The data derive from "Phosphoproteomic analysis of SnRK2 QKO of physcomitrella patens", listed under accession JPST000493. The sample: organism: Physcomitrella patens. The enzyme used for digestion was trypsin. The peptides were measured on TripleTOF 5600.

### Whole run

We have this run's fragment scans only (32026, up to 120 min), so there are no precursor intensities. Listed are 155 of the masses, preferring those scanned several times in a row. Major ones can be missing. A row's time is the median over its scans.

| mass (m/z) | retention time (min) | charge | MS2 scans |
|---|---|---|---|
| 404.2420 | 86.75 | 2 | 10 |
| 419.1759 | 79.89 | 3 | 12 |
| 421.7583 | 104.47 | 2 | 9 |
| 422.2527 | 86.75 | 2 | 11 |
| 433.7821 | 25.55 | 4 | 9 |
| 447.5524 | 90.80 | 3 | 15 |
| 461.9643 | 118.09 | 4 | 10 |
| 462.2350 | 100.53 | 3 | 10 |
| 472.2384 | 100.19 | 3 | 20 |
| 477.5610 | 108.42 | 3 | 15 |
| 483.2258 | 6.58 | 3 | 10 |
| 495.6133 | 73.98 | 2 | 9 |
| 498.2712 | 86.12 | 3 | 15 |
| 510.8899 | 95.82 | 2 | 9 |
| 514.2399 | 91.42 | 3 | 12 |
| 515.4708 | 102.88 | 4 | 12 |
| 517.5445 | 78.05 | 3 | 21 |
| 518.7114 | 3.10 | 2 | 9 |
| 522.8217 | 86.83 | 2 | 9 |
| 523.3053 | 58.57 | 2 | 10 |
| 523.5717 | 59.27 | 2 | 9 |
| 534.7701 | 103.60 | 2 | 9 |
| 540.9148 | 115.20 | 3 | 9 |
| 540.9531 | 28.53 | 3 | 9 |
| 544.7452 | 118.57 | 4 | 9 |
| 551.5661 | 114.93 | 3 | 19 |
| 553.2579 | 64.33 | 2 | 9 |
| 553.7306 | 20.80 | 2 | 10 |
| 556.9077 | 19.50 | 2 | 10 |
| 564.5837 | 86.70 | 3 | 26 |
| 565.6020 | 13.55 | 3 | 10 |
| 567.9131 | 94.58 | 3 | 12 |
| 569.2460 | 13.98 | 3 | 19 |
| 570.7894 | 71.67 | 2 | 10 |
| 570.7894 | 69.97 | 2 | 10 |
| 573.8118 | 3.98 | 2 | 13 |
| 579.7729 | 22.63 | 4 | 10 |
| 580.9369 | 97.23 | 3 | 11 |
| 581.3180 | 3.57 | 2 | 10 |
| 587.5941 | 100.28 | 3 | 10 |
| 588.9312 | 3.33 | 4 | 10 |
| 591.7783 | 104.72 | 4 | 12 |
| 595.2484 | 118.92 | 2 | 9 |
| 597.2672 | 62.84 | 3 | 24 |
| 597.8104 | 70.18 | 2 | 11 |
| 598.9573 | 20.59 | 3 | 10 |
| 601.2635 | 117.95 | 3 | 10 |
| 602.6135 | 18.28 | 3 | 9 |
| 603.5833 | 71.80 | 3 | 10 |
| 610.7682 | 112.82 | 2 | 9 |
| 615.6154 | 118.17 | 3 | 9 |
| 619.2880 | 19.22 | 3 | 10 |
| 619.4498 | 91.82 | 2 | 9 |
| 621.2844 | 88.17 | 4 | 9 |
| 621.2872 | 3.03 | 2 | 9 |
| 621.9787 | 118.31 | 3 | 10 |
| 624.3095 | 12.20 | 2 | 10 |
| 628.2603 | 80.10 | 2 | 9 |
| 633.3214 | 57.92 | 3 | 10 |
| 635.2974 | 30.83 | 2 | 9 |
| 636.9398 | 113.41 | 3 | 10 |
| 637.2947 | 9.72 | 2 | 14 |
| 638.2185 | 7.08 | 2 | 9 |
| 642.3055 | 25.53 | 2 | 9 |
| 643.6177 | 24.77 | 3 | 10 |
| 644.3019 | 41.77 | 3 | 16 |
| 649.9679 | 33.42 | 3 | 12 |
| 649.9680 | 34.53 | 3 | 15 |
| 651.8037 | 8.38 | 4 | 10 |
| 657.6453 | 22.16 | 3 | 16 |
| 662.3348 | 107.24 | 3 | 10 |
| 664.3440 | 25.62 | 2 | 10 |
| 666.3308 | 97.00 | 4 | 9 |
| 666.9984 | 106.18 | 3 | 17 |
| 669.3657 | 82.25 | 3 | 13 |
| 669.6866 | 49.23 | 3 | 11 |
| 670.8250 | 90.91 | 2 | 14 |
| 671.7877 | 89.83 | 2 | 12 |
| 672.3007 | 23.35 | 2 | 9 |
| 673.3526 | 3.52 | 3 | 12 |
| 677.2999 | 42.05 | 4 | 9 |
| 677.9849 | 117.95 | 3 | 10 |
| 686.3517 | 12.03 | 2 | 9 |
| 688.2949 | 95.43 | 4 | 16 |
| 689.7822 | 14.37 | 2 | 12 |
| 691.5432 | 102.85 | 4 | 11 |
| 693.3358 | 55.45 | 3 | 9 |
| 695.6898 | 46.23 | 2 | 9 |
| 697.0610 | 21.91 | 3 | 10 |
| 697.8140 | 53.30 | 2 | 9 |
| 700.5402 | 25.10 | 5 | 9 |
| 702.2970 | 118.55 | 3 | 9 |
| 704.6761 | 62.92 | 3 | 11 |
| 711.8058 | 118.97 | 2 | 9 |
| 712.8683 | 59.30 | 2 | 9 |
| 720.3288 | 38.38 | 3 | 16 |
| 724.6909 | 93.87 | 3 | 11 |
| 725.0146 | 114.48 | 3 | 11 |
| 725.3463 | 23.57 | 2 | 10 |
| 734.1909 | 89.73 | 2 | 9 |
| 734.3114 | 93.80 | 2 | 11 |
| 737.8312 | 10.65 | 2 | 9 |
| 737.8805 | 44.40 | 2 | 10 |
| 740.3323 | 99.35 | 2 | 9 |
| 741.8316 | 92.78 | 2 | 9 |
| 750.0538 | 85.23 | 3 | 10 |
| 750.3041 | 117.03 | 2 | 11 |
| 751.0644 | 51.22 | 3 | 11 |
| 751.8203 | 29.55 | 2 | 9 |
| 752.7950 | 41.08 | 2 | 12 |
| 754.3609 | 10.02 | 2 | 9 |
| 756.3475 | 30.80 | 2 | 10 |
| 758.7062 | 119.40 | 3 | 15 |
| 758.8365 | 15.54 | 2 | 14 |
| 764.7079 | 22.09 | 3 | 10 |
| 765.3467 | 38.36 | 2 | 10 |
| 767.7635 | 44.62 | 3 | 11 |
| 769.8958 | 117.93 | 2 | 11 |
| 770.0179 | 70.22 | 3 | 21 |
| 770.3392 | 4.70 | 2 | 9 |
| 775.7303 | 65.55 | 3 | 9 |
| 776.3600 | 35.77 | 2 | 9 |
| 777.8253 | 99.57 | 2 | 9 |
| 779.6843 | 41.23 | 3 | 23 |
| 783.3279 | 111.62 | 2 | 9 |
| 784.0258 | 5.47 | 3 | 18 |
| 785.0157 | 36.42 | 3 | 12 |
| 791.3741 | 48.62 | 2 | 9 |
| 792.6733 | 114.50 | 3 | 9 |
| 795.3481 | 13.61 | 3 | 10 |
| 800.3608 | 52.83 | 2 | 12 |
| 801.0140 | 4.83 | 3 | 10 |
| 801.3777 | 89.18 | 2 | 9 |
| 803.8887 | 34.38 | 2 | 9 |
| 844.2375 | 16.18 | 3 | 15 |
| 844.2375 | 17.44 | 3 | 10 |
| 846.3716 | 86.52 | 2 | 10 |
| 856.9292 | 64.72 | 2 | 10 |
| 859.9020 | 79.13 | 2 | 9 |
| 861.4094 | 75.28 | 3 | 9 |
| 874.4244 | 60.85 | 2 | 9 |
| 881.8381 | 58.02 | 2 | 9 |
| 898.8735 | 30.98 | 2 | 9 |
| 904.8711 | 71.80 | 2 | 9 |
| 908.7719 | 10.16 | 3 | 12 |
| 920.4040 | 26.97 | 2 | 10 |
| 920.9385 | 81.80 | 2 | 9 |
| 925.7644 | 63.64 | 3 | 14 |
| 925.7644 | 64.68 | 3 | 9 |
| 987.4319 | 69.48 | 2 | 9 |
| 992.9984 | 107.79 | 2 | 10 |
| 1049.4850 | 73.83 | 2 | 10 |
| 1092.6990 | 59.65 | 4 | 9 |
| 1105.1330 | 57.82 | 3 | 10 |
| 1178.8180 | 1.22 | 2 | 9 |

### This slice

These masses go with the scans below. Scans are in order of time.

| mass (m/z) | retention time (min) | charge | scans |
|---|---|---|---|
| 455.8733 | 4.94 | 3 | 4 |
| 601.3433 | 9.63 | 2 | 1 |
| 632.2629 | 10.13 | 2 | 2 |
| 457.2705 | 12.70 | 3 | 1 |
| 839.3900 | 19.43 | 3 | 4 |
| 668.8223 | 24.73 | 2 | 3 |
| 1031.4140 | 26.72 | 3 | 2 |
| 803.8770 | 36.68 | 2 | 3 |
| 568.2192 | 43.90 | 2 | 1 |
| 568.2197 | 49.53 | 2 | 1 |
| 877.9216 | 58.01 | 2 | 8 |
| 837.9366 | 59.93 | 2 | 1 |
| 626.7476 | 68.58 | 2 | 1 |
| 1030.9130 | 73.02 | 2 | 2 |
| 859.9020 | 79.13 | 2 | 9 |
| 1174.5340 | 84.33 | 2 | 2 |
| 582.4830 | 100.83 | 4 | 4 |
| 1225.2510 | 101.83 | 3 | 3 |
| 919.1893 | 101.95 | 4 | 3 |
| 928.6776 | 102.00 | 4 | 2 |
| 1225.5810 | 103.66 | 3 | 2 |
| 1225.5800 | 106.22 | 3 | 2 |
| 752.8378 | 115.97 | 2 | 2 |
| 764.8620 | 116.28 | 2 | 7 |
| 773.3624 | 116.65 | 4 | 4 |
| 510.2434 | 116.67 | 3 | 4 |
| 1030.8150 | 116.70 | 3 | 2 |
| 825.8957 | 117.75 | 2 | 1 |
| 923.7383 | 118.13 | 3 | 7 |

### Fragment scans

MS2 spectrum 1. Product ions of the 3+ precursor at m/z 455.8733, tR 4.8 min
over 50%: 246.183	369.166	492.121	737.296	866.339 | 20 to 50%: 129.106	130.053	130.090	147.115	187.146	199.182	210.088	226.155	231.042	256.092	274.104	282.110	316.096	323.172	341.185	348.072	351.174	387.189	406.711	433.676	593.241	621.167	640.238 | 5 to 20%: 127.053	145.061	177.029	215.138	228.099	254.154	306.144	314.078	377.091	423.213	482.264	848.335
Candidate: DGTLIPC(+305.07)DVK
Certainty: 0.85
Runners-up: other - 0.15
Peaks accounted for:
| m/z | ion |
|---|---|
| 145.061 | a2 |
| 147.115 | y1 |
| 246.183 | y2 |
| 256.092 | b3-H2O |
| 274.104 | b3 |
| 387.189 | b4 |
| 433.676 | y5^2 |
| 482.264 | b5-H2O |
| 621.167 | int(PC(+305.07)D) |
| 848.335 | y5-H2O |
| 866.339 | y5 |

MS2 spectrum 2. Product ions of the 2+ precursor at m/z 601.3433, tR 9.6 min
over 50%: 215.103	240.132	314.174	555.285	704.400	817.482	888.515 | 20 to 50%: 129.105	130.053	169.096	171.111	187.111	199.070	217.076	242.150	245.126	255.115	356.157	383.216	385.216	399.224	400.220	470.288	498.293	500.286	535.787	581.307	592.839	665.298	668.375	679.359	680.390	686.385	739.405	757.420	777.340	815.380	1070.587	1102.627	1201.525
Candidate: VDVALTGSQKAL
Certainty: 0.99
Peaks accounted for:
| m/z | ion |
|---|---|
| 187.111 | a2 |
| 215.103 | b2 |
| 314.174 | b3 |
| 399.224 | int(DVAL) |
| 498.293 | b5 |
| 500.286 | b10^2 |
| 535.787 | b11^2 |
| 592.839 | precursor-NH3^2 |
| 686.385 | y7-H2O |
| 704.400 | y7 |
| 817.482 | y8 |
| 888.515 | y9 |
| 1070.587 | b11 |
| 1102.627 | y11 |

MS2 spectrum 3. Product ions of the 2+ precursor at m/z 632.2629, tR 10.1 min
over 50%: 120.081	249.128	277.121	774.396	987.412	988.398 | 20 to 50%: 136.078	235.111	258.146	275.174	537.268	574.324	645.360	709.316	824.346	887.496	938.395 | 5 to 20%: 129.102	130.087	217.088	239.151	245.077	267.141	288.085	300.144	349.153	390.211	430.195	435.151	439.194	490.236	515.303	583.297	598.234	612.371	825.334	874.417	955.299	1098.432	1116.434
Candidate: FEYDGDFDQK
Certainty: 0.99
Peaks accounted for:
| m/z | ion |
|---|---|
| 120.081 | Imm-F |
| 129.102 | y1-H2O |
| 130.087 | y1-NH3 |
| 136.078 | Imm-Y |
| 249.128 | a2 |
| 258.146 | y2-NH3 |
| 275.174 | y2 |
| 277.121 | b2 |
| 288.085 | int(DGD) |
| 435.151 | int(DGDF) |
| 537.268 | y4 |
| 709.316 | y6 |
| 824.346 | y7 |
| 987.412 | y8 |
| 1098.432 | y9-H2O |
| 1116.434 | y9 |

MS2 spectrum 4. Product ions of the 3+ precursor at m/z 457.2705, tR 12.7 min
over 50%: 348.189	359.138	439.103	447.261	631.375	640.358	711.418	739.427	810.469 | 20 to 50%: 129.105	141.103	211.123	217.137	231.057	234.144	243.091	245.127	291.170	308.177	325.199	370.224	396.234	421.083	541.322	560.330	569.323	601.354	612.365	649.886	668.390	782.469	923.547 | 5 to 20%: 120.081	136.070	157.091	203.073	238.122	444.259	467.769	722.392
Candidate: APARPFVAIVGGSK
Certainty: 0.99
Peaks accounted for:
| m/z | ion |
|---|---|
| 120.081 | Imm-F |
| 141.103 | a2 |
| 234.144 | y2 |
| 245.127 | int(PF) |
| 291.170 | y3 |
| 325.199 | int(PAR) |
| 348.189 | y4 |
| 396.234 | b4 |
| 447.261 | y5 |
| 560.330 | y6 |
| 569.323 | int(PARPF) |
| 601.354 | y12^2 |
| 612.365 | a6 |
| 631.375 | y7 |
| 640.358 | b6 |
| 649.886 | y13^2 |
| 668.390 | int(PARPFV) |
| 722.392 | b7-NH3 |
| 739.427 | b7 |
| 782.469 | a8 |
| 810.469 | b8 |
| 923.547 | b9 |

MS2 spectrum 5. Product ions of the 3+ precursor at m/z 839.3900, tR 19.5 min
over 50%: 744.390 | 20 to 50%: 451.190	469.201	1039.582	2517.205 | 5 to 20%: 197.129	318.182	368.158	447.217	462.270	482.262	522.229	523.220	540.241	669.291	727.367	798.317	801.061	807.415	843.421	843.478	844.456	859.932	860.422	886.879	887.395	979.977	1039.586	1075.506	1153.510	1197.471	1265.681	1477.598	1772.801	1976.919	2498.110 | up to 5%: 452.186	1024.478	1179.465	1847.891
Candidate: (-17.03)-QQQTAEEGKTS(+79.97)PEPVVPSIENGK
Certainty: 0.80
Runners-up: (-17.03)-QQQTAEEGKT(+79.97)SPEPVVPSIENGK - 0.10
Fragments explained for the leading candidate:
| m/z | ion |
|---|---|
| 197.129 | int(PV) |
| 318.182 | y3 |
| 368.158 | b3 |
| 447.217 | y4 |
| 451.190 | b4-H2O |
| 452.186 | b4-NH3 |
| 469.201 | b4 |
| 522.229 | b5-H2O |
| 523.220 | b5-NH3 |
| 540.241 | b5 |
| 669.291 | b6 |
| 727.367 | y7-NH3 |
| 744.390 | y7 |
| 798.317 | b7 |
| 859.932 | y16^2 |
| 886.879 | b16^2 |
| 979.977 | y18-H2O^2 |
| 1024.478 | y19^2 |
| 1039.582 | y10 |
| 1153.510 | b11-H3PO4 |
| 1265.681 | y12 |
| 1477.598 | b13 |
| 1772.801 | b16 |
| 1847.891 | y17 |
| 1976.919 | y18 |

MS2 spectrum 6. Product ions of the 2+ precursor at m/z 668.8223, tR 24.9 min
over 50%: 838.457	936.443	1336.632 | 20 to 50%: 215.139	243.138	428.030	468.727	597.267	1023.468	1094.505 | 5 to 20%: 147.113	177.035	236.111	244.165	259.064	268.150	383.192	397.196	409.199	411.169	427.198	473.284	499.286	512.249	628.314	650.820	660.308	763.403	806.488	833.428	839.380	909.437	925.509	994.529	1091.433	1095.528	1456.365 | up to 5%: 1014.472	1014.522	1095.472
Candidate: ELASPLESVS(+79.97)PK
Certainty: 0.95
Peaks accounted for:
| m/z | ion |
|---|---|
| 147.113 | y1 |
| 215.139 | a2 |
| 243.138 | b2 |
| 244.165 | y2 |
| 383.192 | b4-H2O |
| 411.169 | y3 |
| 468.727 | y8^2 |
| 499.286 | y5-H3PO4 |
| 512.249 | y9^2 |
| 597.267 | y5 |
| 660.308 | precursor-NH3^2 |
| 838.457 | y8-H3PO4 |
| 839.380 | y7 |
| 925.509 | y9-H3PO4 |
| 936.443 | y8 |
| 1023.468 | y9 |
| 1094.505 | y10 |

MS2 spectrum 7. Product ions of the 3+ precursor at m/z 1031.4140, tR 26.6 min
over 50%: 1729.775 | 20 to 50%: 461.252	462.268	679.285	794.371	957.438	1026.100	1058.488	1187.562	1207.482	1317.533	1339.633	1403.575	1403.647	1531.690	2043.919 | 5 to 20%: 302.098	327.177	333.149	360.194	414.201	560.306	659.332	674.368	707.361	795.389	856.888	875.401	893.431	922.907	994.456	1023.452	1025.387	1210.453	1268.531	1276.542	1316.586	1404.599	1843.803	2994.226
Candidate: LTDEGYGGLSAGHS(+79.97)DM(+15.99)EDEENDGVELEK
Certainty: 0.30
Runners-up: LTDEGYGGLS(+79.97)AGHSDM(+15.99)EDEENDGVELEK - 0.30; other - 0.40
Fragments explained for the leading candidate:
| m/z | ion |
|---|---|
| 674.368 | y6 |
| 679.285 | b6 |
| 1025.387 | precursor-H2O^3 |
| 1207.482 | y22^2 |
| 1268.531 | y24-H3PO4^2 |
| 1276.542 | y11 |
| 1317.533 | y24^2 |
Probable second peptide in the scan: AFNPTQSEETYSM(+15.99)VTANR (2+, m/z 1031.46): y3 360.194, y8 957.438, y9 1058.488, y16 1843.803

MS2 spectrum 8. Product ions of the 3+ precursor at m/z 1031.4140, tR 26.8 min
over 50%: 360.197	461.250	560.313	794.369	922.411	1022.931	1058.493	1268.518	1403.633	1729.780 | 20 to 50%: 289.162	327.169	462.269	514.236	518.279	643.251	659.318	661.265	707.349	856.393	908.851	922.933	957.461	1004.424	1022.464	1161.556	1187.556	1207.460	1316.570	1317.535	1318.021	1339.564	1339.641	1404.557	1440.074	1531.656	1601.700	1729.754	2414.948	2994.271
Candidate: LTDEGYGGLS(+79.97)AGHSDM(+15.99)EDEENDGVELEK
Certainty: 0.35
Runners-up: LTDEGYGGLSAGHS(+79.97)DM(+15.99)EDEENDGVELEK - 0.25; other - 0.40
Fragments explained for the leading candidate:
| m/z | ion |
|---|---|
| 518.279 | y4 |
| 908.851 | b17^2 |
| 1207.460 | y22^2 |
| 1268.518 | y24-H3PO4^2 |
| 1317.535 | y24^2 |
Probable second peptide in the scan: AFNPTQSEETYSM(+15.99)VTANR (2+, m/z 1031.46): y2 289.162, y3 360.197, y4 461.250, y5 560.313, b6 659.318, y6 707.349, y9 1058.493, y11 1316.570, y15 1729.780

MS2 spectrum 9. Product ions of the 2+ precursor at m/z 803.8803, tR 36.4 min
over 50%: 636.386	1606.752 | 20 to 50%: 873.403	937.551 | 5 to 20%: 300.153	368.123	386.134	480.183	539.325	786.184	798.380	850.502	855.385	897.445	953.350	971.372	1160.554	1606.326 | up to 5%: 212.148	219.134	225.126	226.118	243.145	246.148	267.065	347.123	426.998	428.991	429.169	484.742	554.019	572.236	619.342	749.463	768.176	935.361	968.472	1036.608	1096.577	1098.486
Candidate: GGSSDS(+79.97)VSTIPPGLPR
Certainty: 0.40
Runners-up: GGSS(+79.97)DSVSTIPPGLPR - 0.40; GGS(+79.97)SDSVSTIPPGLPR - 0.10
Fragments explained for the leading candidate:
| m/z | ion |
|---|---|
| 386.134 | b5-H2O |
| 539.325 | y5 |
| 572.236 | b7-H3PO4 |
| 636.386 | y6 |
| 749.463 | y7 |
| 850.502 | y8 |
| 873.403 | b10-H3PO4 |
| 937.551 | y9 |
| 953.350 | b10-H2O |
| 971.372 | b10 |
| 1036.608 | y10 |

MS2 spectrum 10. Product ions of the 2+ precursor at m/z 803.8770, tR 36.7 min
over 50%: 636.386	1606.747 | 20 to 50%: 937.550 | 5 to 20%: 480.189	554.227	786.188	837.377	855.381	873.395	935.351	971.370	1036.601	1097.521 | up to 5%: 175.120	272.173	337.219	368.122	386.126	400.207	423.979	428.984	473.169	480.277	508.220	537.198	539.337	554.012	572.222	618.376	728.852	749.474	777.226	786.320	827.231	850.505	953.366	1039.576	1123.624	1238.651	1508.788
Candidate: GGSSDS(+79.97)VSTIPPGLPR
Certainty: 0.55
Runners-up: GGSS(+79.97)DSVSTIPPGLPR - 0.30; GGS(+79.97)SDSVSTIPPGLPR - 0.10
Fragments explained for the leading candidate:
| m/z | ion |
|---|---|
| 175.120 | y1 |
| 272.173 | y2 |
| 386.126 | b5-H2O |
| 473.169 | b6-H3PO4 |
| 539.337 | y5 |
| 572.222 | b7-H3PO4 |
| 636.386 | y6 |
| 749.474 | y7 |
| 850.505 | y8 |
| 873.395 | b10-H3PO4 |
| 937.550 | y9 |
| 953.366 | b10-H2O |
| 971.370 | b10 |
| 1036.601 | y10 |
| 1606.747 | precursor |

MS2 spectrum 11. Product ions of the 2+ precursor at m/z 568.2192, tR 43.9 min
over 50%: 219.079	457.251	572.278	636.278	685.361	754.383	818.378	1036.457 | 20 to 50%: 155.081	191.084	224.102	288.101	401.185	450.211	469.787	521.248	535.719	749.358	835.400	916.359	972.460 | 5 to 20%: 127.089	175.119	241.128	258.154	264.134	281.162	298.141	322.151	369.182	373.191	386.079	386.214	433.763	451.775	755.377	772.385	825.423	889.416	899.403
Candidate: SMDIS(+79.97)SC(+57.02)VR via the M+1 peak
Certainty: 0.35
Runners-up: other - 0.65
Peaks accounted for:
| m/z | ion |
|---|---|
| 175.119 | y1 |
| 191.084 | a2 |
| 219.079 | b2 |
| 521.248 | y4 |
| 818.378 | y7-H3PO4 |
| 916.359 | y7 |

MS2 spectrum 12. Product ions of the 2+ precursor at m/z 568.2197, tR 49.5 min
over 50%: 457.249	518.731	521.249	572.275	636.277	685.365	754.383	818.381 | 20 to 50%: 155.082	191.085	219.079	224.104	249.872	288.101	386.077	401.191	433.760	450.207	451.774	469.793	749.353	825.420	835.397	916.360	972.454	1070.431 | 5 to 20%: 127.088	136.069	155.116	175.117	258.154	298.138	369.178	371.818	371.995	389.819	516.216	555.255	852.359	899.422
Candidate: SMDIS(+79.97)SC(+57.02)VR via the M+1 peak
Certainty: 0.40
Runners-up: other - 0.60
Peaks accounted for:
| m/z | ion |
|---|---|
| 175.117 | y1 |
| 191.085 | a2 |
| 219.079 | b2 |
| 516.216 | b5-H3PO4 |
| 518.731 | precursor-H3PO4^2 |
| 521.249 | y4 |
| 818.381 | y7-H3PO4 |
| 916.360 | y7 |

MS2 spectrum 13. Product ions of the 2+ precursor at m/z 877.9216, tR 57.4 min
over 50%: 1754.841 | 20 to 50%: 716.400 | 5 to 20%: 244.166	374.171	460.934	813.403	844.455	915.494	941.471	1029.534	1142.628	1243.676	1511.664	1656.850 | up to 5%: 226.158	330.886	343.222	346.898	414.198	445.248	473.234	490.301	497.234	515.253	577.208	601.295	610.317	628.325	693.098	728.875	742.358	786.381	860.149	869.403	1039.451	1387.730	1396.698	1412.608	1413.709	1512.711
Candidate: SLS(+79.97)GSTLNAGAPEFVPK
Certainty: 0.65
Runners-up: S(+79.97)LSGSTLNAGAPEFVPK - 0.20; SLSGS(+79.97)TLNAGAPEFVPK - 0.15
Fragments explained for the leading candidate:
| m/z | ion |
|---|---|
| 244.166 | y2 |
| 374.171 | int(PEF) |
| 414.198 | b5-H3PO4 |
| 490.301 | y4 |
| 515.253 | b6-H3PO4 |
| 628.325 | b7-H3PO4 |
| 716.400 | y6 |
| 728.875 | y15-H3PO4^2 |
| 813.403 | b9-H3PO4 |
| 844.455 | y8 |
| 869.403 | precursor-NH3^2 |
| 915.494 | y9 |
| 941.471 | b11-H3PO4 |
| 1029.534 | y10 |
| 1039.451 | b11 |
| 1142.628 | y11 |
| 1243.676 | y12 |
| 1387.730 | y14 |
| 1412.608 | b14 |
| 1413.709 | b15-H3PO4 |
| 1511.664 | b15 |
| 1754.841 | precursor |

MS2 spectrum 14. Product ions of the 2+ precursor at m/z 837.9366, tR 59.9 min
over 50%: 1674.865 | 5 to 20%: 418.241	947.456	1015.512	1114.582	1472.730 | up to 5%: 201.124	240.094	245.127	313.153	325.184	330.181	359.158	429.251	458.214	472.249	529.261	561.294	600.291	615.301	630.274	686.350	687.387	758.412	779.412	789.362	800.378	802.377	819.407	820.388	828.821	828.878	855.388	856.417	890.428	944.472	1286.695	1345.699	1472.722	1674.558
Candidate: SNKPFIAGEAVTAADLA
Certainty: 0.99
Peaks accounted for:
| m/z | ion |
|---|---|
| 313.153 | b3-NH3 |
| 330.181 | b3 |
| 359.158 | int(TAAD) |
| 429.251 | int(PFIA) |
| 561.294 | y6 |
| 687.387 | b6 |
| 758.412 | b7 |
| 944.472 | b9 |
| 1015.512 | b10 |
| 1114.582 | b11 |
| 1286.695 | b13 |
| 1345.699 | y14 |
| 1472.730 | b15 |
| 1674.865 | precursor |

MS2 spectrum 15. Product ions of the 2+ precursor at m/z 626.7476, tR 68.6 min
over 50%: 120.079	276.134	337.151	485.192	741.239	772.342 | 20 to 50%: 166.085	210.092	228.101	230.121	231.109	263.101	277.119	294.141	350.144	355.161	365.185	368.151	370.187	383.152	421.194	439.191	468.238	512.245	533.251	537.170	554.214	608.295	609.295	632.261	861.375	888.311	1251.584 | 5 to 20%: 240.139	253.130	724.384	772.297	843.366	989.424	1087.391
Candidate: ASS(+79.97)ASAADFAQF
Certainty: 0.45
Runners-up: ASSAS(+79.97)AADFAQF - 0.25; AS(+79.97)SASAADFAQF - 0.20
Fragments explained for the leading candidate:
| m/z | ion |
|---|---|
| 120.079 | Imm-F |
| 166.085 | y1 |
| 228.101 | b3-H3PO4 |
| 276.134 | y2-H2O |
| 277.119 | y2-NH3 |
| 294.141 | y2 |
| 365.185 | y3 |
| 512.245 | y4 |
| 537.170 | b6-H2O |
| 741.239 | b8 |
| 861.375 | b10-H3PO4 |
| 888.311 | b9 |
| 989.424 | b11-H3PO4 |
| 1087.391 | b11 |

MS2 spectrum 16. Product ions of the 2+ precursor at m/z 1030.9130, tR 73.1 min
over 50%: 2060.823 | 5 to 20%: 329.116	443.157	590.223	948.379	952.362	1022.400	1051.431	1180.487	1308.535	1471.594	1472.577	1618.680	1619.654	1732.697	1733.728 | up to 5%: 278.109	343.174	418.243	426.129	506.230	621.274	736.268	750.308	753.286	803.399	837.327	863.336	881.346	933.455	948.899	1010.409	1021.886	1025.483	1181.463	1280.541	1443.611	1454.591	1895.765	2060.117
Candidate: RADYDESDVEQYFNYM(+15.99)
Certainty: 0.99
Peaks accounted for:
| m/z | ion |
|---|---|
| 329.116 | y2 |
| 343.174 | b3 |
| 426.129 | y3-NH3 |
| 443.157 | y3 |
| 506.230 | b4 |
| 590.223 | y4 |
| 621.274 | b5 |
| 736.268 | y5-NH3 |
| 750.308 | b6 |
| 753.286 | y5 |
| 837.327 | b7 |
| 881.346 | y6 |
| 948.379 | b15^2 |
| 952.362 | b8 |
| 1010.409 | y7 |
| 1022.400 | precursor-NH3^2 |
| 1051.431 | b9 |
| 1180.487 | b10 |
| 1280.541 | a11 |
| 1308.535 | b11 |
| 1454.591 | b12-NH3 |
| 1471.594 | b12 |
| 1618.680 | b13 |
| 1732.697 | b14 |
| 1895.765 | b15 |
| 2060.823 | precursor |

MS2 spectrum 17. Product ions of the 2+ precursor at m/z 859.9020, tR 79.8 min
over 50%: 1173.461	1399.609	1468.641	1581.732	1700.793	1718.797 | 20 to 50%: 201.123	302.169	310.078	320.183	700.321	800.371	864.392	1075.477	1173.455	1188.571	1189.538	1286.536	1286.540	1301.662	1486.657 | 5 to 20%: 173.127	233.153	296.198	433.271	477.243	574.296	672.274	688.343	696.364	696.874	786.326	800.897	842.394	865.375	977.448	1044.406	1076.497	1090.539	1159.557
Candidate: AGT(+79.97)PPPANGSNELISLT
Certainty: 0.99
Peaks accounted for:
| m/z | ion |
|---|---|
| 173.127 | int(IS-CO) |
| 201.123 | int(IS) |
| 233.153 | y2 |
| 302.169 | y3-H2O |
| 310.078 | b3 |
| 320.183 | y3 |
| 433.271 | y4 |
| 477.243 | int(PPPAN) |
| 574.296 | b7-H3PO4 |
| 672.274 | b7 |
| 688.343 | b8-H3PO4 |
| 786.326 | b8 |
| 1044.406 | b11 |
| 1075.477 | b12-H3PO4 |
| 1173.455 | b12 |
| 1188.571 | b13-H3PO4 |
| 1286.540 | b13 |
| 1301.662 | b14-H3PO4 |
| 1399.609 | b14 |
| 1468.641 | b15-H2O |
| 1486.657 | b15 |
| 1581.732 | b16-H2O |
| 1718.797 | precursor |

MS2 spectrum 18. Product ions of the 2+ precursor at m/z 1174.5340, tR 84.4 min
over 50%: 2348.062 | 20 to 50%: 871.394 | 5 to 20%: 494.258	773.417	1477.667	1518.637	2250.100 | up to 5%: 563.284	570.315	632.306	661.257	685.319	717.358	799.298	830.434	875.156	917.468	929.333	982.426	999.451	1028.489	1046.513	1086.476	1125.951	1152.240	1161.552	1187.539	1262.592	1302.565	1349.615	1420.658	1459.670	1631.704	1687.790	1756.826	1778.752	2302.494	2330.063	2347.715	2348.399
Candidate: LLDVEM(+15.99)LSEDTSQPLS(+79.97)PSYK
Certainty: 0.98
Peaks accounted for:
| m/z | ion |
|---|---|
| 494.258 | y4 |
| 563.284 | y5-H3PO4 |
| 570.315 | b5 |
| 661.257 | y5 |
| 717.358 | b6 |
| 773.417 | y7-H3PO4 |
| 830.434 | b7 |
| 871.394 | y7 |
| 917.468 | b8 |
| 982.426 | y8-NH3 |
| 999.451 | y8 |
| 1028.489 | b9-H2O |
| 1046.513 | b9 |
| 1086.476 | y9 |
| 1161.552 | b10 |
| 1187.539 | y10 |
| 1262.592 | b11 |
| 1302.565 | y11 |
| 1349.615 | b12 |
| 1420.658 | y13-H3PO4 |
| 1459.670 | b13-H2O |
| 1477.667 | b13 |
| 1518.637 | y13 |
| 1631.704 | y14 |
| 1687.790 | b15 |
| 1756.826 | b16-H3PO4 |
| 1778.752 | y15 |
| 2348.062 | precursor |

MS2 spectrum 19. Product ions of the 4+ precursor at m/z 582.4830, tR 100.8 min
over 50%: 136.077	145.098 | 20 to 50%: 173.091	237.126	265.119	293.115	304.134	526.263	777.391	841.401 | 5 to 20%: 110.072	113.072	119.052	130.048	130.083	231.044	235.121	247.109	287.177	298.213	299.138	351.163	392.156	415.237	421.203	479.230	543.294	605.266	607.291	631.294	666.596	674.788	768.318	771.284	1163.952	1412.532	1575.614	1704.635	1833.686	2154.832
Candidate: TAGTYEYYC(+305.07)EPHQGAGM(+15.99)K
Certainty: 0.40
Runners-up: other - 0.60
Peaks accounted for:
| m/z | ion |
|---|---|
| 110.072 | Imm-H |
| 136.077 | Imm-Y |
| 145.098 | a2 |
| 173.091 | b2 |
| 235.121 | int(PH) |
| 247.109 | int(TY-H2O) |
| 265.119 | int(TY) |
| 293.115 | int(YE) |
| 351.163 | y3 |
| 421.203 | y8^2 |
| 479.230 | y5 |
| 605.266 | b6-H2O |
| 607.291 | y6 |
| 768.318 | b7-H2O |
| 771.284 | y11^2 |
| 841.401 | y8 |
| 1163.952 | precursor^2 |
| 1704.635 | y12 |
| 1833.686 | y13 |
| 2154.832 | y16 |

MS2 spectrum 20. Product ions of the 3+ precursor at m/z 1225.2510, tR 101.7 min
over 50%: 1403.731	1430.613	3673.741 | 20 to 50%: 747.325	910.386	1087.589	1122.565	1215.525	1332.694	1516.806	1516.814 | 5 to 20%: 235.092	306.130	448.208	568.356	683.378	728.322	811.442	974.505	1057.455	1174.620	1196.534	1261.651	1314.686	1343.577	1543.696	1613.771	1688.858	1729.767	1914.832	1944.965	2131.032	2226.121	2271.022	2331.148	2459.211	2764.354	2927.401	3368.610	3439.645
Candidate: RVQLADQYLSSAALGDANADAISQGTFYGGGQAAASE
Certainty: 0.99
Peaks accounted for:
| m/z | ion |
|---|---|
| 235.092 | y2 |
| 306.130 | y3 |
| 448.208 | y5 |
| 568.356 | b5 |
| 683.378 | b6 |
| 747.325 | y9 |
| 811.442 | b7 |
| 910.386 | y10 |
| 974.505 | b8 |
| 1057.455 | y11 |
| 1087.589 | b9 |
| 1122.565 | b22^2 |
| 1174.620 | b10 |
| 1215.525 | y13 |
| 1261.651 | b11 |
| 1314.686 | b12-H2O |
| 1332.694 | b12 |
| 1343.577 | y14 |
| 1403.731 | b13 |
| 1430.613 | y15 |
| 1516.814 | b14 |
| 1543.696 | y16 |
| 1613.771 | b32^2 |
| 1688.858 | b16 |
| 1729.767 | y18 |
| 1914.832 | y20 |
| 1944.965 | b19 |
| 2131.032 | b21 |
| 2226.121 | b22-H2O |
| 2271.022 | y24 |
| 2331.148 | b23 |
| 2459.211 | b24 |
| 2764.354 | b27 |
| 2927.401 | b28 |
| 3368.610 | b34 |
| 3439.645 | b35 |
| 3673.741 | precursor |

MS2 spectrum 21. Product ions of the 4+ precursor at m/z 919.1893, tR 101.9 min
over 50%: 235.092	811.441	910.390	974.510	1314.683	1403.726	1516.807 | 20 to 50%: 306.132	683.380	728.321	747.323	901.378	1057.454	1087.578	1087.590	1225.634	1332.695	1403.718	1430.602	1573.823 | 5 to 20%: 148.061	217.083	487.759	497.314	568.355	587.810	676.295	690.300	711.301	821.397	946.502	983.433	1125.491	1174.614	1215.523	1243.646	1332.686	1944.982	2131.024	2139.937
Same neutral mass as scan 20, at another charge and at about the same time. Recurring here: that scan's b21, y2, y3, y9, y10, y11, y13 and y15.
Candidate: RVQLADQYLSSAALGDANADAISQGTFYGGGQAAASE
Certainty: 0.99
Peaks accounted for:
| m/z | ion |
|---|---|
| 148.061 | y1 |
| 217.083 | y2-H2O |
| 235.092 | y2 |
| 306.132 | y3 |
| 487.759 | b8^2 |
| 497.314 | b4 |
| 568.355 | b5 |
| 587.810 | b10^2 |
| 683.380 | b6 |
| 690.300 | y8 |
| 747.323 | y9 |
| 811.441 | b7 |
| 910.390 | y10 |
| 946.502 | a8 |
| 974.510 | b8 |
| 1057.454 | y11 |
| 1087.590 | b9 |
| 1174.614 | b10 |
| 1215.523 | y13 |
| 1243.646 | b11-H2O |
| 1314.683 | b12-H2O |
| 1332.695 | b12 |
| 1403.726 | b13 |
| 1430.602 | y15 |
| 1516.807 | b14 |
| 1573.823 | b15 |
| 1944.982 | b19 |
| 2131.024 | b21 |
| 2139.937 | y23-H2O |

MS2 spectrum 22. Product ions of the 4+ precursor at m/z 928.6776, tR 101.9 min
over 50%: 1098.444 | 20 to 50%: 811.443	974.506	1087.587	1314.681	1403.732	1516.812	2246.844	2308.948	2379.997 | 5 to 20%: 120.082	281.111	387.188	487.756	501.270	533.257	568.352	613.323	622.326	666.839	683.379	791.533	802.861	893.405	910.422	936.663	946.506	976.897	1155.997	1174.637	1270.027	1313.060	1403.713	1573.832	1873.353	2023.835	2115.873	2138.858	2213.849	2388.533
Candidate: RVQLADQYLSSAALGDANADAISQGTFYGGGQAAASE with a calcium ion in place of two protons (+37.947 Da) (unlocalised)
Certainty: 0.40
Runners-up: other - 0.60
Peaks accounted for:
| m/z | ion |
|---|---|
| 120.082 | Imm-F |
| 387.188 | int(DAIS) |
| 487.756 | b8^2 |
| 568.352 | b5 |
| 622.326 | b11-H2O^2 |
| 683.379 | b6 |
| 811.443 | b7 |
| 946.506 | a8 |
| 974.506 | b8 |
| 1087.587 | b9 |
| 1314.681 | b12-H2O |
| 1403.732 | b13 |
| 1516.812 | b14 |
| 1573.832 | b15 |
| 2023.835 | y21 |
| 2138.858 | y22 |
| 2308.948 | y24 |
| 2379.997 | y25 |

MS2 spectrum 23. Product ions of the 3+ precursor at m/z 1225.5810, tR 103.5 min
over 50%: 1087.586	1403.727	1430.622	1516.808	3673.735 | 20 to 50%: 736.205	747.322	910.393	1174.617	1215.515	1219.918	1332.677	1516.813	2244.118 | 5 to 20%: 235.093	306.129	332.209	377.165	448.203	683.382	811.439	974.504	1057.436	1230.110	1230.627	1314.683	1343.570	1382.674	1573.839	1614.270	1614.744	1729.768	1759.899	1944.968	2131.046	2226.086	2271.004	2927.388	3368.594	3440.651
Candidate: RVQLADQYLSSAALGDANADAISQGTFYGGGQAAASE via the M+1 peak
Certainty: 0.85
Runners-up: other - 0.15
Peaks accounted for:
| m/z | ion |
|---|---|
| 235.093 | y2 |
| 306.129 | y3 |
| 377.165 | y4 |
| 448.203 | y5 |
| 683.382 | b6 |
| 747.322 | y9 |
| 811.439 | b7 |
| 910.393 | y10 |
| 974.504 | b8 |
| 1087.586 | b9 |
| 1174.617 | b10 |
| 1215.515 | y13 |
| 1230.110 | b24^2 |
| 1314.683 | b12-H2O |
| 1332.677 | b12 |
| 1343.570 | y14 |
| 1382.674 | b27^2 |
| 1403.727 | b13 |
| 1430.622 | y15 |
| 1516.813 | b14 |
| 1573.839 | b15 |
| 1614.744 | y17 |
| 1729.768 | y18 |
| 1759.899 | b17 |
| 1944.968 | b19 |
| 2131.046 | b21 |
| 2226.086 | b22-H2O |
| 2244.118 | b22 |
| 2271.004 | y24 |
| 2927.388 | b28 |
| 3368.594 | b34 |
| 3673.735 | precursor |

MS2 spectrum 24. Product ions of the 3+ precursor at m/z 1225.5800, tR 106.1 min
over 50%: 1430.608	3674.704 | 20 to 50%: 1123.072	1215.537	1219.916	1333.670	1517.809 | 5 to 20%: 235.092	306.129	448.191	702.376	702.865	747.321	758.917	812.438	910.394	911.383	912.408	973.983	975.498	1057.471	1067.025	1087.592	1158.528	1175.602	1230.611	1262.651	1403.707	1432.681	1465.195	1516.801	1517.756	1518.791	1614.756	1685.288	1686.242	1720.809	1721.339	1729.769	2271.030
Candidate: RVQLADQ(+0.98)YLSSAALGDANADAISQGTFYGGGQAAASE
Certainty: 0.45
Runners-up: RVQ(+0.98)LADQYLSSAALGDANADAISQGTFYGGGQAAASE - 0.40; other - 0.15
Fragments explained for the leading candidate:
| m/z | ion |
|---|---|
| 235.092 | y2 |
| 306.129 | y3 |
| 702.865 | b13^2 |
| 747.321 | y9 |
| 812.438 | b7 |
| 910.394 | y10 |
| 975.498 | b8 |
| 1057.471 | y11 |
| 1123.072 | b22^2 |
| 1158.528 | y12 |
| 1175.602 | b10 |
| 1215.537 | y13 |
| 1219.916 | precursor-NH3^3 |
| 1230.611 | b24^2 |
| 1262.651 | b11 |
| 1333.670 | b12 |
| 1430.608 | y15 |
| 1517.809 | b14 |
| 1614.756 | y17 |
| 1685.288 | b34^2 |
| 1720.809 | b35^2 |
| 1729.769 | y18 |
| 2271.030 | y24 |

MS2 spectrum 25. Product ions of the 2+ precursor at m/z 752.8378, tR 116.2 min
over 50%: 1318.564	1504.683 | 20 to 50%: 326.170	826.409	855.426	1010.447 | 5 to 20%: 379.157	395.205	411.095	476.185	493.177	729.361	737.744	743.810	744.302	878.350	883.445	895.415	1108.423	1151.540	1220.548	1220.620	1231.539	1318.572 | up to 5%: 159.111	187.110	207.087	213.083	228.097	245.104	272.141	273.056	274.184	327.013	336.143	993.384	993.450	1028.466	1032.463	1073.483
Candidate: SVPLDS(+79.97)PPRPSSAD
Certainty: 0.80
Runners-up: other - 0.20
Peaks accounted for:
| m/z | ion |
|---|---|
| 159.111 | a2 |
| 187.110 | b2 |
| 326.170 | int(PLD) |
| 729.361 | y7 |
| 826.409 | y8 |
| 895.415 | y9-H3PO4 |
| 993.384 | y9 |
| 1010.447 | y10-H3PO4 |
| 1108.423 | y10 |
| 1318.564 | y12 |

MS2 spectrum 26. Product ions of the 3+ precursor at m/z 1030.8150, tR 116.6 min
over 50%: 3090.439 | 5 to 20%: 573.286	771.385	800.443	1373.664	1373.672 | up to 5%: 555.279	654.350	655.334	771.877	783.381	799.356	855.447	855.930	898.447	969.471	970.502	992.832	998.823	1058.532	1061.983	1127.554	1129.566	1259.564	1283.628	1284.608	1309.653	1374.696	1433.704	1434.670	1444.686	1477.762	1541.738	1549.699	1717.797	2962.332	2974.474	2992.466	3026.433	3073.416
Candidate: KEESVPEVASASS(+79.97)PAPAPM(+15.99)AEEPKAEEVK
Certainty: 0.70
Runners-up: KEESVPEVASAS(+79.97)SPAPAPM(+15.99)AEEPKAEEVK - 0.20
Fragments explained for the leading candidate:
| m/z | ion |
|---|---|
| 555.279 | b5-H2O |
| 573.286 | b5 |
| 771.385 | y14^2 |
| 800.443 | y7 |
| 898.447 | b8 |
| 969.471 | b9 |
| 1058.532 | y9 |
| 1127.554 | b11 |
| 1129.566 | y10 |
| 1259.564 | y24^2 |
| 1283.628 | b13-H3PO4 |
| 1309.653 | y12-CH4SO |
| 1373.664 | y12 |
| 1444.686 | y13 |
| 1541.738 | y14 |
| 1549.699 | b15 |
| 1717.797 | b17 |
| 2962.332 | y28 |

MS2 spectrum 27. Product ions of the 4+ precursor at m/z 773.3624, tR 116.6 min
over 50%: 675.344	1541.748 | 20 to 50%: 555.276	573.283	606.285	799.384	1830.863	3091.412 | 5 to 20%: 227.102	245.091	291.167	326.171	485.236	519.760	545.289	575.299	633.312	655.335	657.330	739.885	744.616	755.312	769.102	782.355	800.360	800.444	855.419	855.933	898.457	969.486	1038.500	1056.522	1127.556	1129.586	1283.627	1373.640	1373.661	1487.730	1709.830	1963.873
Candidate: KEESVPEVASASS(+79.97)PAPAPM(+15.99)AEEPKAEEVK
Certainty: 0.70
Runners-up: KEESVPEVASAS(+79.97)SPAPAPM(+15.99)AEEPKAEEVK - 0.15
Fragments explained for the leading candidate:
| m/z | ion |
|---|---|
| 227.102 | int(PE) |
| 326.171 | int(VPE) |
| 519.760 | b10-H2O^2 |
| 545.289 | a5 |
| 555.276 | b5-H2O |
| 573.283 | b5 |
| 575.299 | y5 |
| 769.102 | precursor-NH3^4 |
| 782.355 | b7-NH3 |
| 799.384 | b7 |
| 800.444 | y7 |
| 855.419 | y16^2 |
| 898.457 | b8 |
| 969.486 | b9 |
| 1038.500 | b10-H2O |
| 1056.522 | b10 |
| 1127.556 | b11 |
| 1129.586 | y10 |
| 1283.627 | b13-H3PO4 |
| 1373.661 | y12 |
| 1541.748 | y14 |
| 1709.830 | y16 |
| 1963.873 | y18 |

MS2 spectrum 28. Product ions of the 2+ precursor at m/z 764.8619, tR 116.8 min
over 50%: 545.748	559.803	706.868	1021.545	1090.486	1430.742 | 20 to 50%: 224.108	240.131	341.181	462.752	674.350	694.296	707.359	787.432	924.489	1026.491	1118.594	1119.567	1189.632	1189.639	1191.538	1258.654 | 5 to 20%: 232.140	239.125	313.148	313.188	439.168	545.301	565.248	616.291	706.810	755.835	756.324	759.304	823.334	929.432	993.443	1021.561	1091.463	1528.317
Candidate: ATS(+79.97)APPHLEELQR
Certainty: 0.80
Runners-up: AT(+79.97)SAPPHLEELQR - 0.15
Fragments explained for the leading candidate:
| m/z | ion |
|---|---|
| 313.148 | b4-H3PO4 |
| 462.752 | y7^2 |
| 545.301 | y4 |
| 559.803 | y9^2 |
| 674.350 | y5 |
| 787.432 | y6 |
| 924.489 | y7 |
| 1021.545 | y8 |
| 1118.594 | y9 |
| 1189.632 | y10 |
| 1258.654 | y11-H3PO4 |

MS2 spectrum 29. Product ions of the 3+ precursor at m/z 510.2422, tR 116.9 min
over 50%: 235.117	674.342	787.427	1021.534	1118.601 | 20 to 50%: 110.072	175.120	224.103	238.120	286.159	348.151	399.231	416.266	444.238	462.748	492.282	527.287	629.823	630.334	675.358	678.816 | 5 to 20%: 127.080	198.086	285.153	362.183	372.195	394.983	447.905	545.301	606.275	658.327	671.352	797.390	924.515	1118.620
Candidate: ATS(+79.97)APPHLEELQR
Certainty: 0.98
Peaks accounted for:
| m/z | ion |
|---|---|
| 110.072 | Imm-H |
| 175.120 | y1 |
| 235.117 | int(PH) |
| 399.231 | y3-NH3 |
| 416.266 | y3 |
| 462.748 | y7^2 |
| 527.287 | y4-H2O |
| 545.301 | y4 |
| 629.823 | y11-H3PO4^2 |
| 674.342 | y5 |
| 678.816 | y11^2 |
| 787.427 | y6 |
| 1021.534 | y8 |
| 1118.601 | y9 |

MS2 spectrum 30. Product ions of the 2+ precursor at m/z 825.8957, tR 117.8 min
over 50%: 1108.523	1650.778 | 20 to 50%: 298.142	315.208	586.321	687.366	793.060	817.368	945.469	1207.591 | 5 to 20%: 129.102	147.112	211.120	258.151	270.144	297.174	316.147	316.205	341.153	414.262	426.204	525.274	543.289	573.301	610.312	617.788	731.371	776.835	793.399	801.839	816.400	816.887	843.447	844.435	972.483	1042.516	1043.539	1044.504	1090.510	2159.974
Candidate: ESVQVYEETPDQVK
Certainty: 0.99
Peaks accounted for:
| m/z | ion |
|---|---|
| 129.102 | y1-H2O |
| 147.112 | y1 |
| 298.142 | b3-H2O |
| 316.147 | b3 |
| 426.204 | b4-H2O |
| 525.274 | b5-H2O |
| 586.321 | y5 |
| 687.366 | y6 |
| 816.400 | y7 |
| 816.887 | precursor-H2O^2 |
| 817.368 | precursor-NH3^2 |
| 945.469 | y8 |
| 1090.510 | y9-H2O |
| 1108.523 | y9 |
| 1207.591 | y10 |
| 1650.778 | precursor |

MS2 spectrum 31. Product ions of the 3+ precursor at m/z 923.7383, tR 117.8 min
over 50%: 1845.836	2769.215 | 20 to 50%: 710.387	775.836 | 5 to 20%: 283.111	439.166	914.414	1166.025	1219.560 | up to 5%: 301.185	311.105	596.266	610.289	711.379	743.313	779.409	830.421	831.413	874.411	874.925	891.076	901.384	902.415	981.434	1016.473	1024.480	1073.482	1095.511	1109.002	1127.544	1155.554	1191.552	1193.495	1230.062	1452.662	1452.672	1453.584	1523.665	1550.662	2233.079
Candidate: M(+15.99)YQGGAGGERPVPPYGGSDS(+79.97)PPSGAGPK
Certainty: 0.75
Runners-up: M(+15.99)YQGGAGGERPVPPYGGS(+79.97)DSPPSGAGPK - 0.10
Fragments explained for the leading candidate:
| m/z | ion |
|---|---|
| 283.111 | a2 |
| 301.185 | y3 |
| 311.105 | b2 |
| 439.166 | b3 |
| 610.289 | b12^2 |
| 710.387 | y8 |
| 775.836 | y16^2 |
| 779.409 | y9-H3PO4 |
| 891.076 | precursor-H3PO4^3 |
| 902.415 | precursor-CH4SO^3 |
| 981.434 | b20-H3PO4^2 |
| 1016.473 | y20^2 |
| 1024.480 | y22-H3PO4^2 |
| 1073.482 | y22^2 |
| 1095.511 | y13-H3PO4 |
| 1109.002 | y23^2 |
| 1155.554 | b12-CH4SO |
| 1166.025 | y25^2 |
| 1193.495 | y13 |
| 1219.560 | b12 |
| 1230.062 | y26^2 |
| 1452.672 | y16-H3PO4 |
| 1453.584 | y15 |
| 1550.662 | y16 |
| 2233.079 | y25-H3PO4 |
| 2769.215 | precursor |

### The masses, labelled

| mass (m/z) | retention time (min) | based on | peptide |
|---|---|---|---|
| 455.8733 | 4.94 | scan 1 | DGTLIPC(+305.07)DVK |
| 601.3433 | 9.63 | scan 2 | VDVALTGSQKAL |
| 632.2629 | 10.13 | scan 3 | FEYDGDFDQK |
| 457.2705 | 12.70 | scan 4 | APARPFVAIVGGSK |
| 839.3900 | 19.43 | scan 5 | (-17.03)-QQQTAEEGKTS(+79.97)PEPVVPSIENGK (site uncertain) |
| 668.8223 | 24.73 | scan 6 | ELASPLESVS(+79.97)PK |
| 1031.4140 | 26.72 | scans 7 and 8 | LTDEGYGGLS(+79.97)AGHSDM(+15.99)EDEENDGVELEK (only a guess) |
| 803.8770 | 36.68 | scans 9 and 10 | GGSSDS(+79.97)VSTIPPGLPR (site uncertain) |
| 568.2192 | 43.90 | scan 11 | SMDIS(+79.97)SC(+57.02)VR via the M+1 peak (only a guess) |
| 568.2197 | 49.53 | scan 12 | SMDIS(+79.97)SC(+57.02)VR via the M+1 peak (only a guess) |
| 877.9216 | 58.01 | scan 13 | SLS(+79.97)GSTLNAGAPEFVPK (site uncertain) |
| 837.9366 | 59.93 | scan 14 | SNKPFIAGEAVTAADLA |
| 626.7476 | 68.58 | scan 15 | ASS(+79.97)ASAADFAQF (site uncertain) |
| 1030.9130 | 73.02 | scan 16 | RADYDESDVEQYFNYM(+15.99) |
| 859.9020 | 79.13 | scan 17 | AGT(+79.97)PPPANGSNELISLT |
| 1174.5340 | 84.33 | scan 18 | LLDVEM(+15.99)LSEDTSQPLS(+79.97)PSYK |
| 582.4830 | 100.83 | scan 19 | TAGTYEYYC(+305.07)EPHQGAGM(+15.99)K (only a guess) |
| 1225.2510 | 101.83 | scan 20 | RVQLADQYLSSAALGDANADAISQGTFYGGGQAAASE |
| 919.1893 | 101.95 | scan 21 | RVQLADQYLSSAALGDANADAISQGTFYGGGQAAASE |
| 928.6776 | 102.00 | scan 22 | RVQLADQYLSSAALGDANADAISQGTFYGGGQAAASE plus a calcium ion in place of two protons (+37.947 Da), site not determined (only a guess) |
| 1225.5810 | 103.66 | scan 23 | RVQLADQYLSSAALGDANADAISQGTFYGGGQAAASE via the M+1 peak |
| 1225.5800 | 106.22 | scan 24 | RVQLADQ(+0.98)YLSSAALGDANADAISQGTFYGGGQAAASE (site uncertain) |
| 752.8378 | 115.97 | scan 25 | SVPLDS(+79.97)PPRPSSAD (uncertain) |
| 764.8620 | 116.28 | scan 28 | ATS(+79.97)APPHLEELQR (site uncertain) |
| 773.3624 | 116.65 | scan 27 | KEESVPEVASASS(+79.97)PAPAPM(+15.99)AEEPKAEEVK (site uncertain) |
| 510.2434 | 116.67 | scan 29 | ATS(+79.97)APPHLEELQR |
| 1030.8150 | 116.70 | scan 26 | KEESVPEVASASS(+79.97)PAPAPM(+15.99)AEEPKAEEVK (site uncertain) |
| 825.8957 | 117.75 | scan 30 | ESVQVYEETPDQVK |
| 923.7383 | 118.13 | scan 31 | M(+15.99)YQGGAGGERPVPPYGGSDS(+79.97)PPSGAGPK (site uncertain) |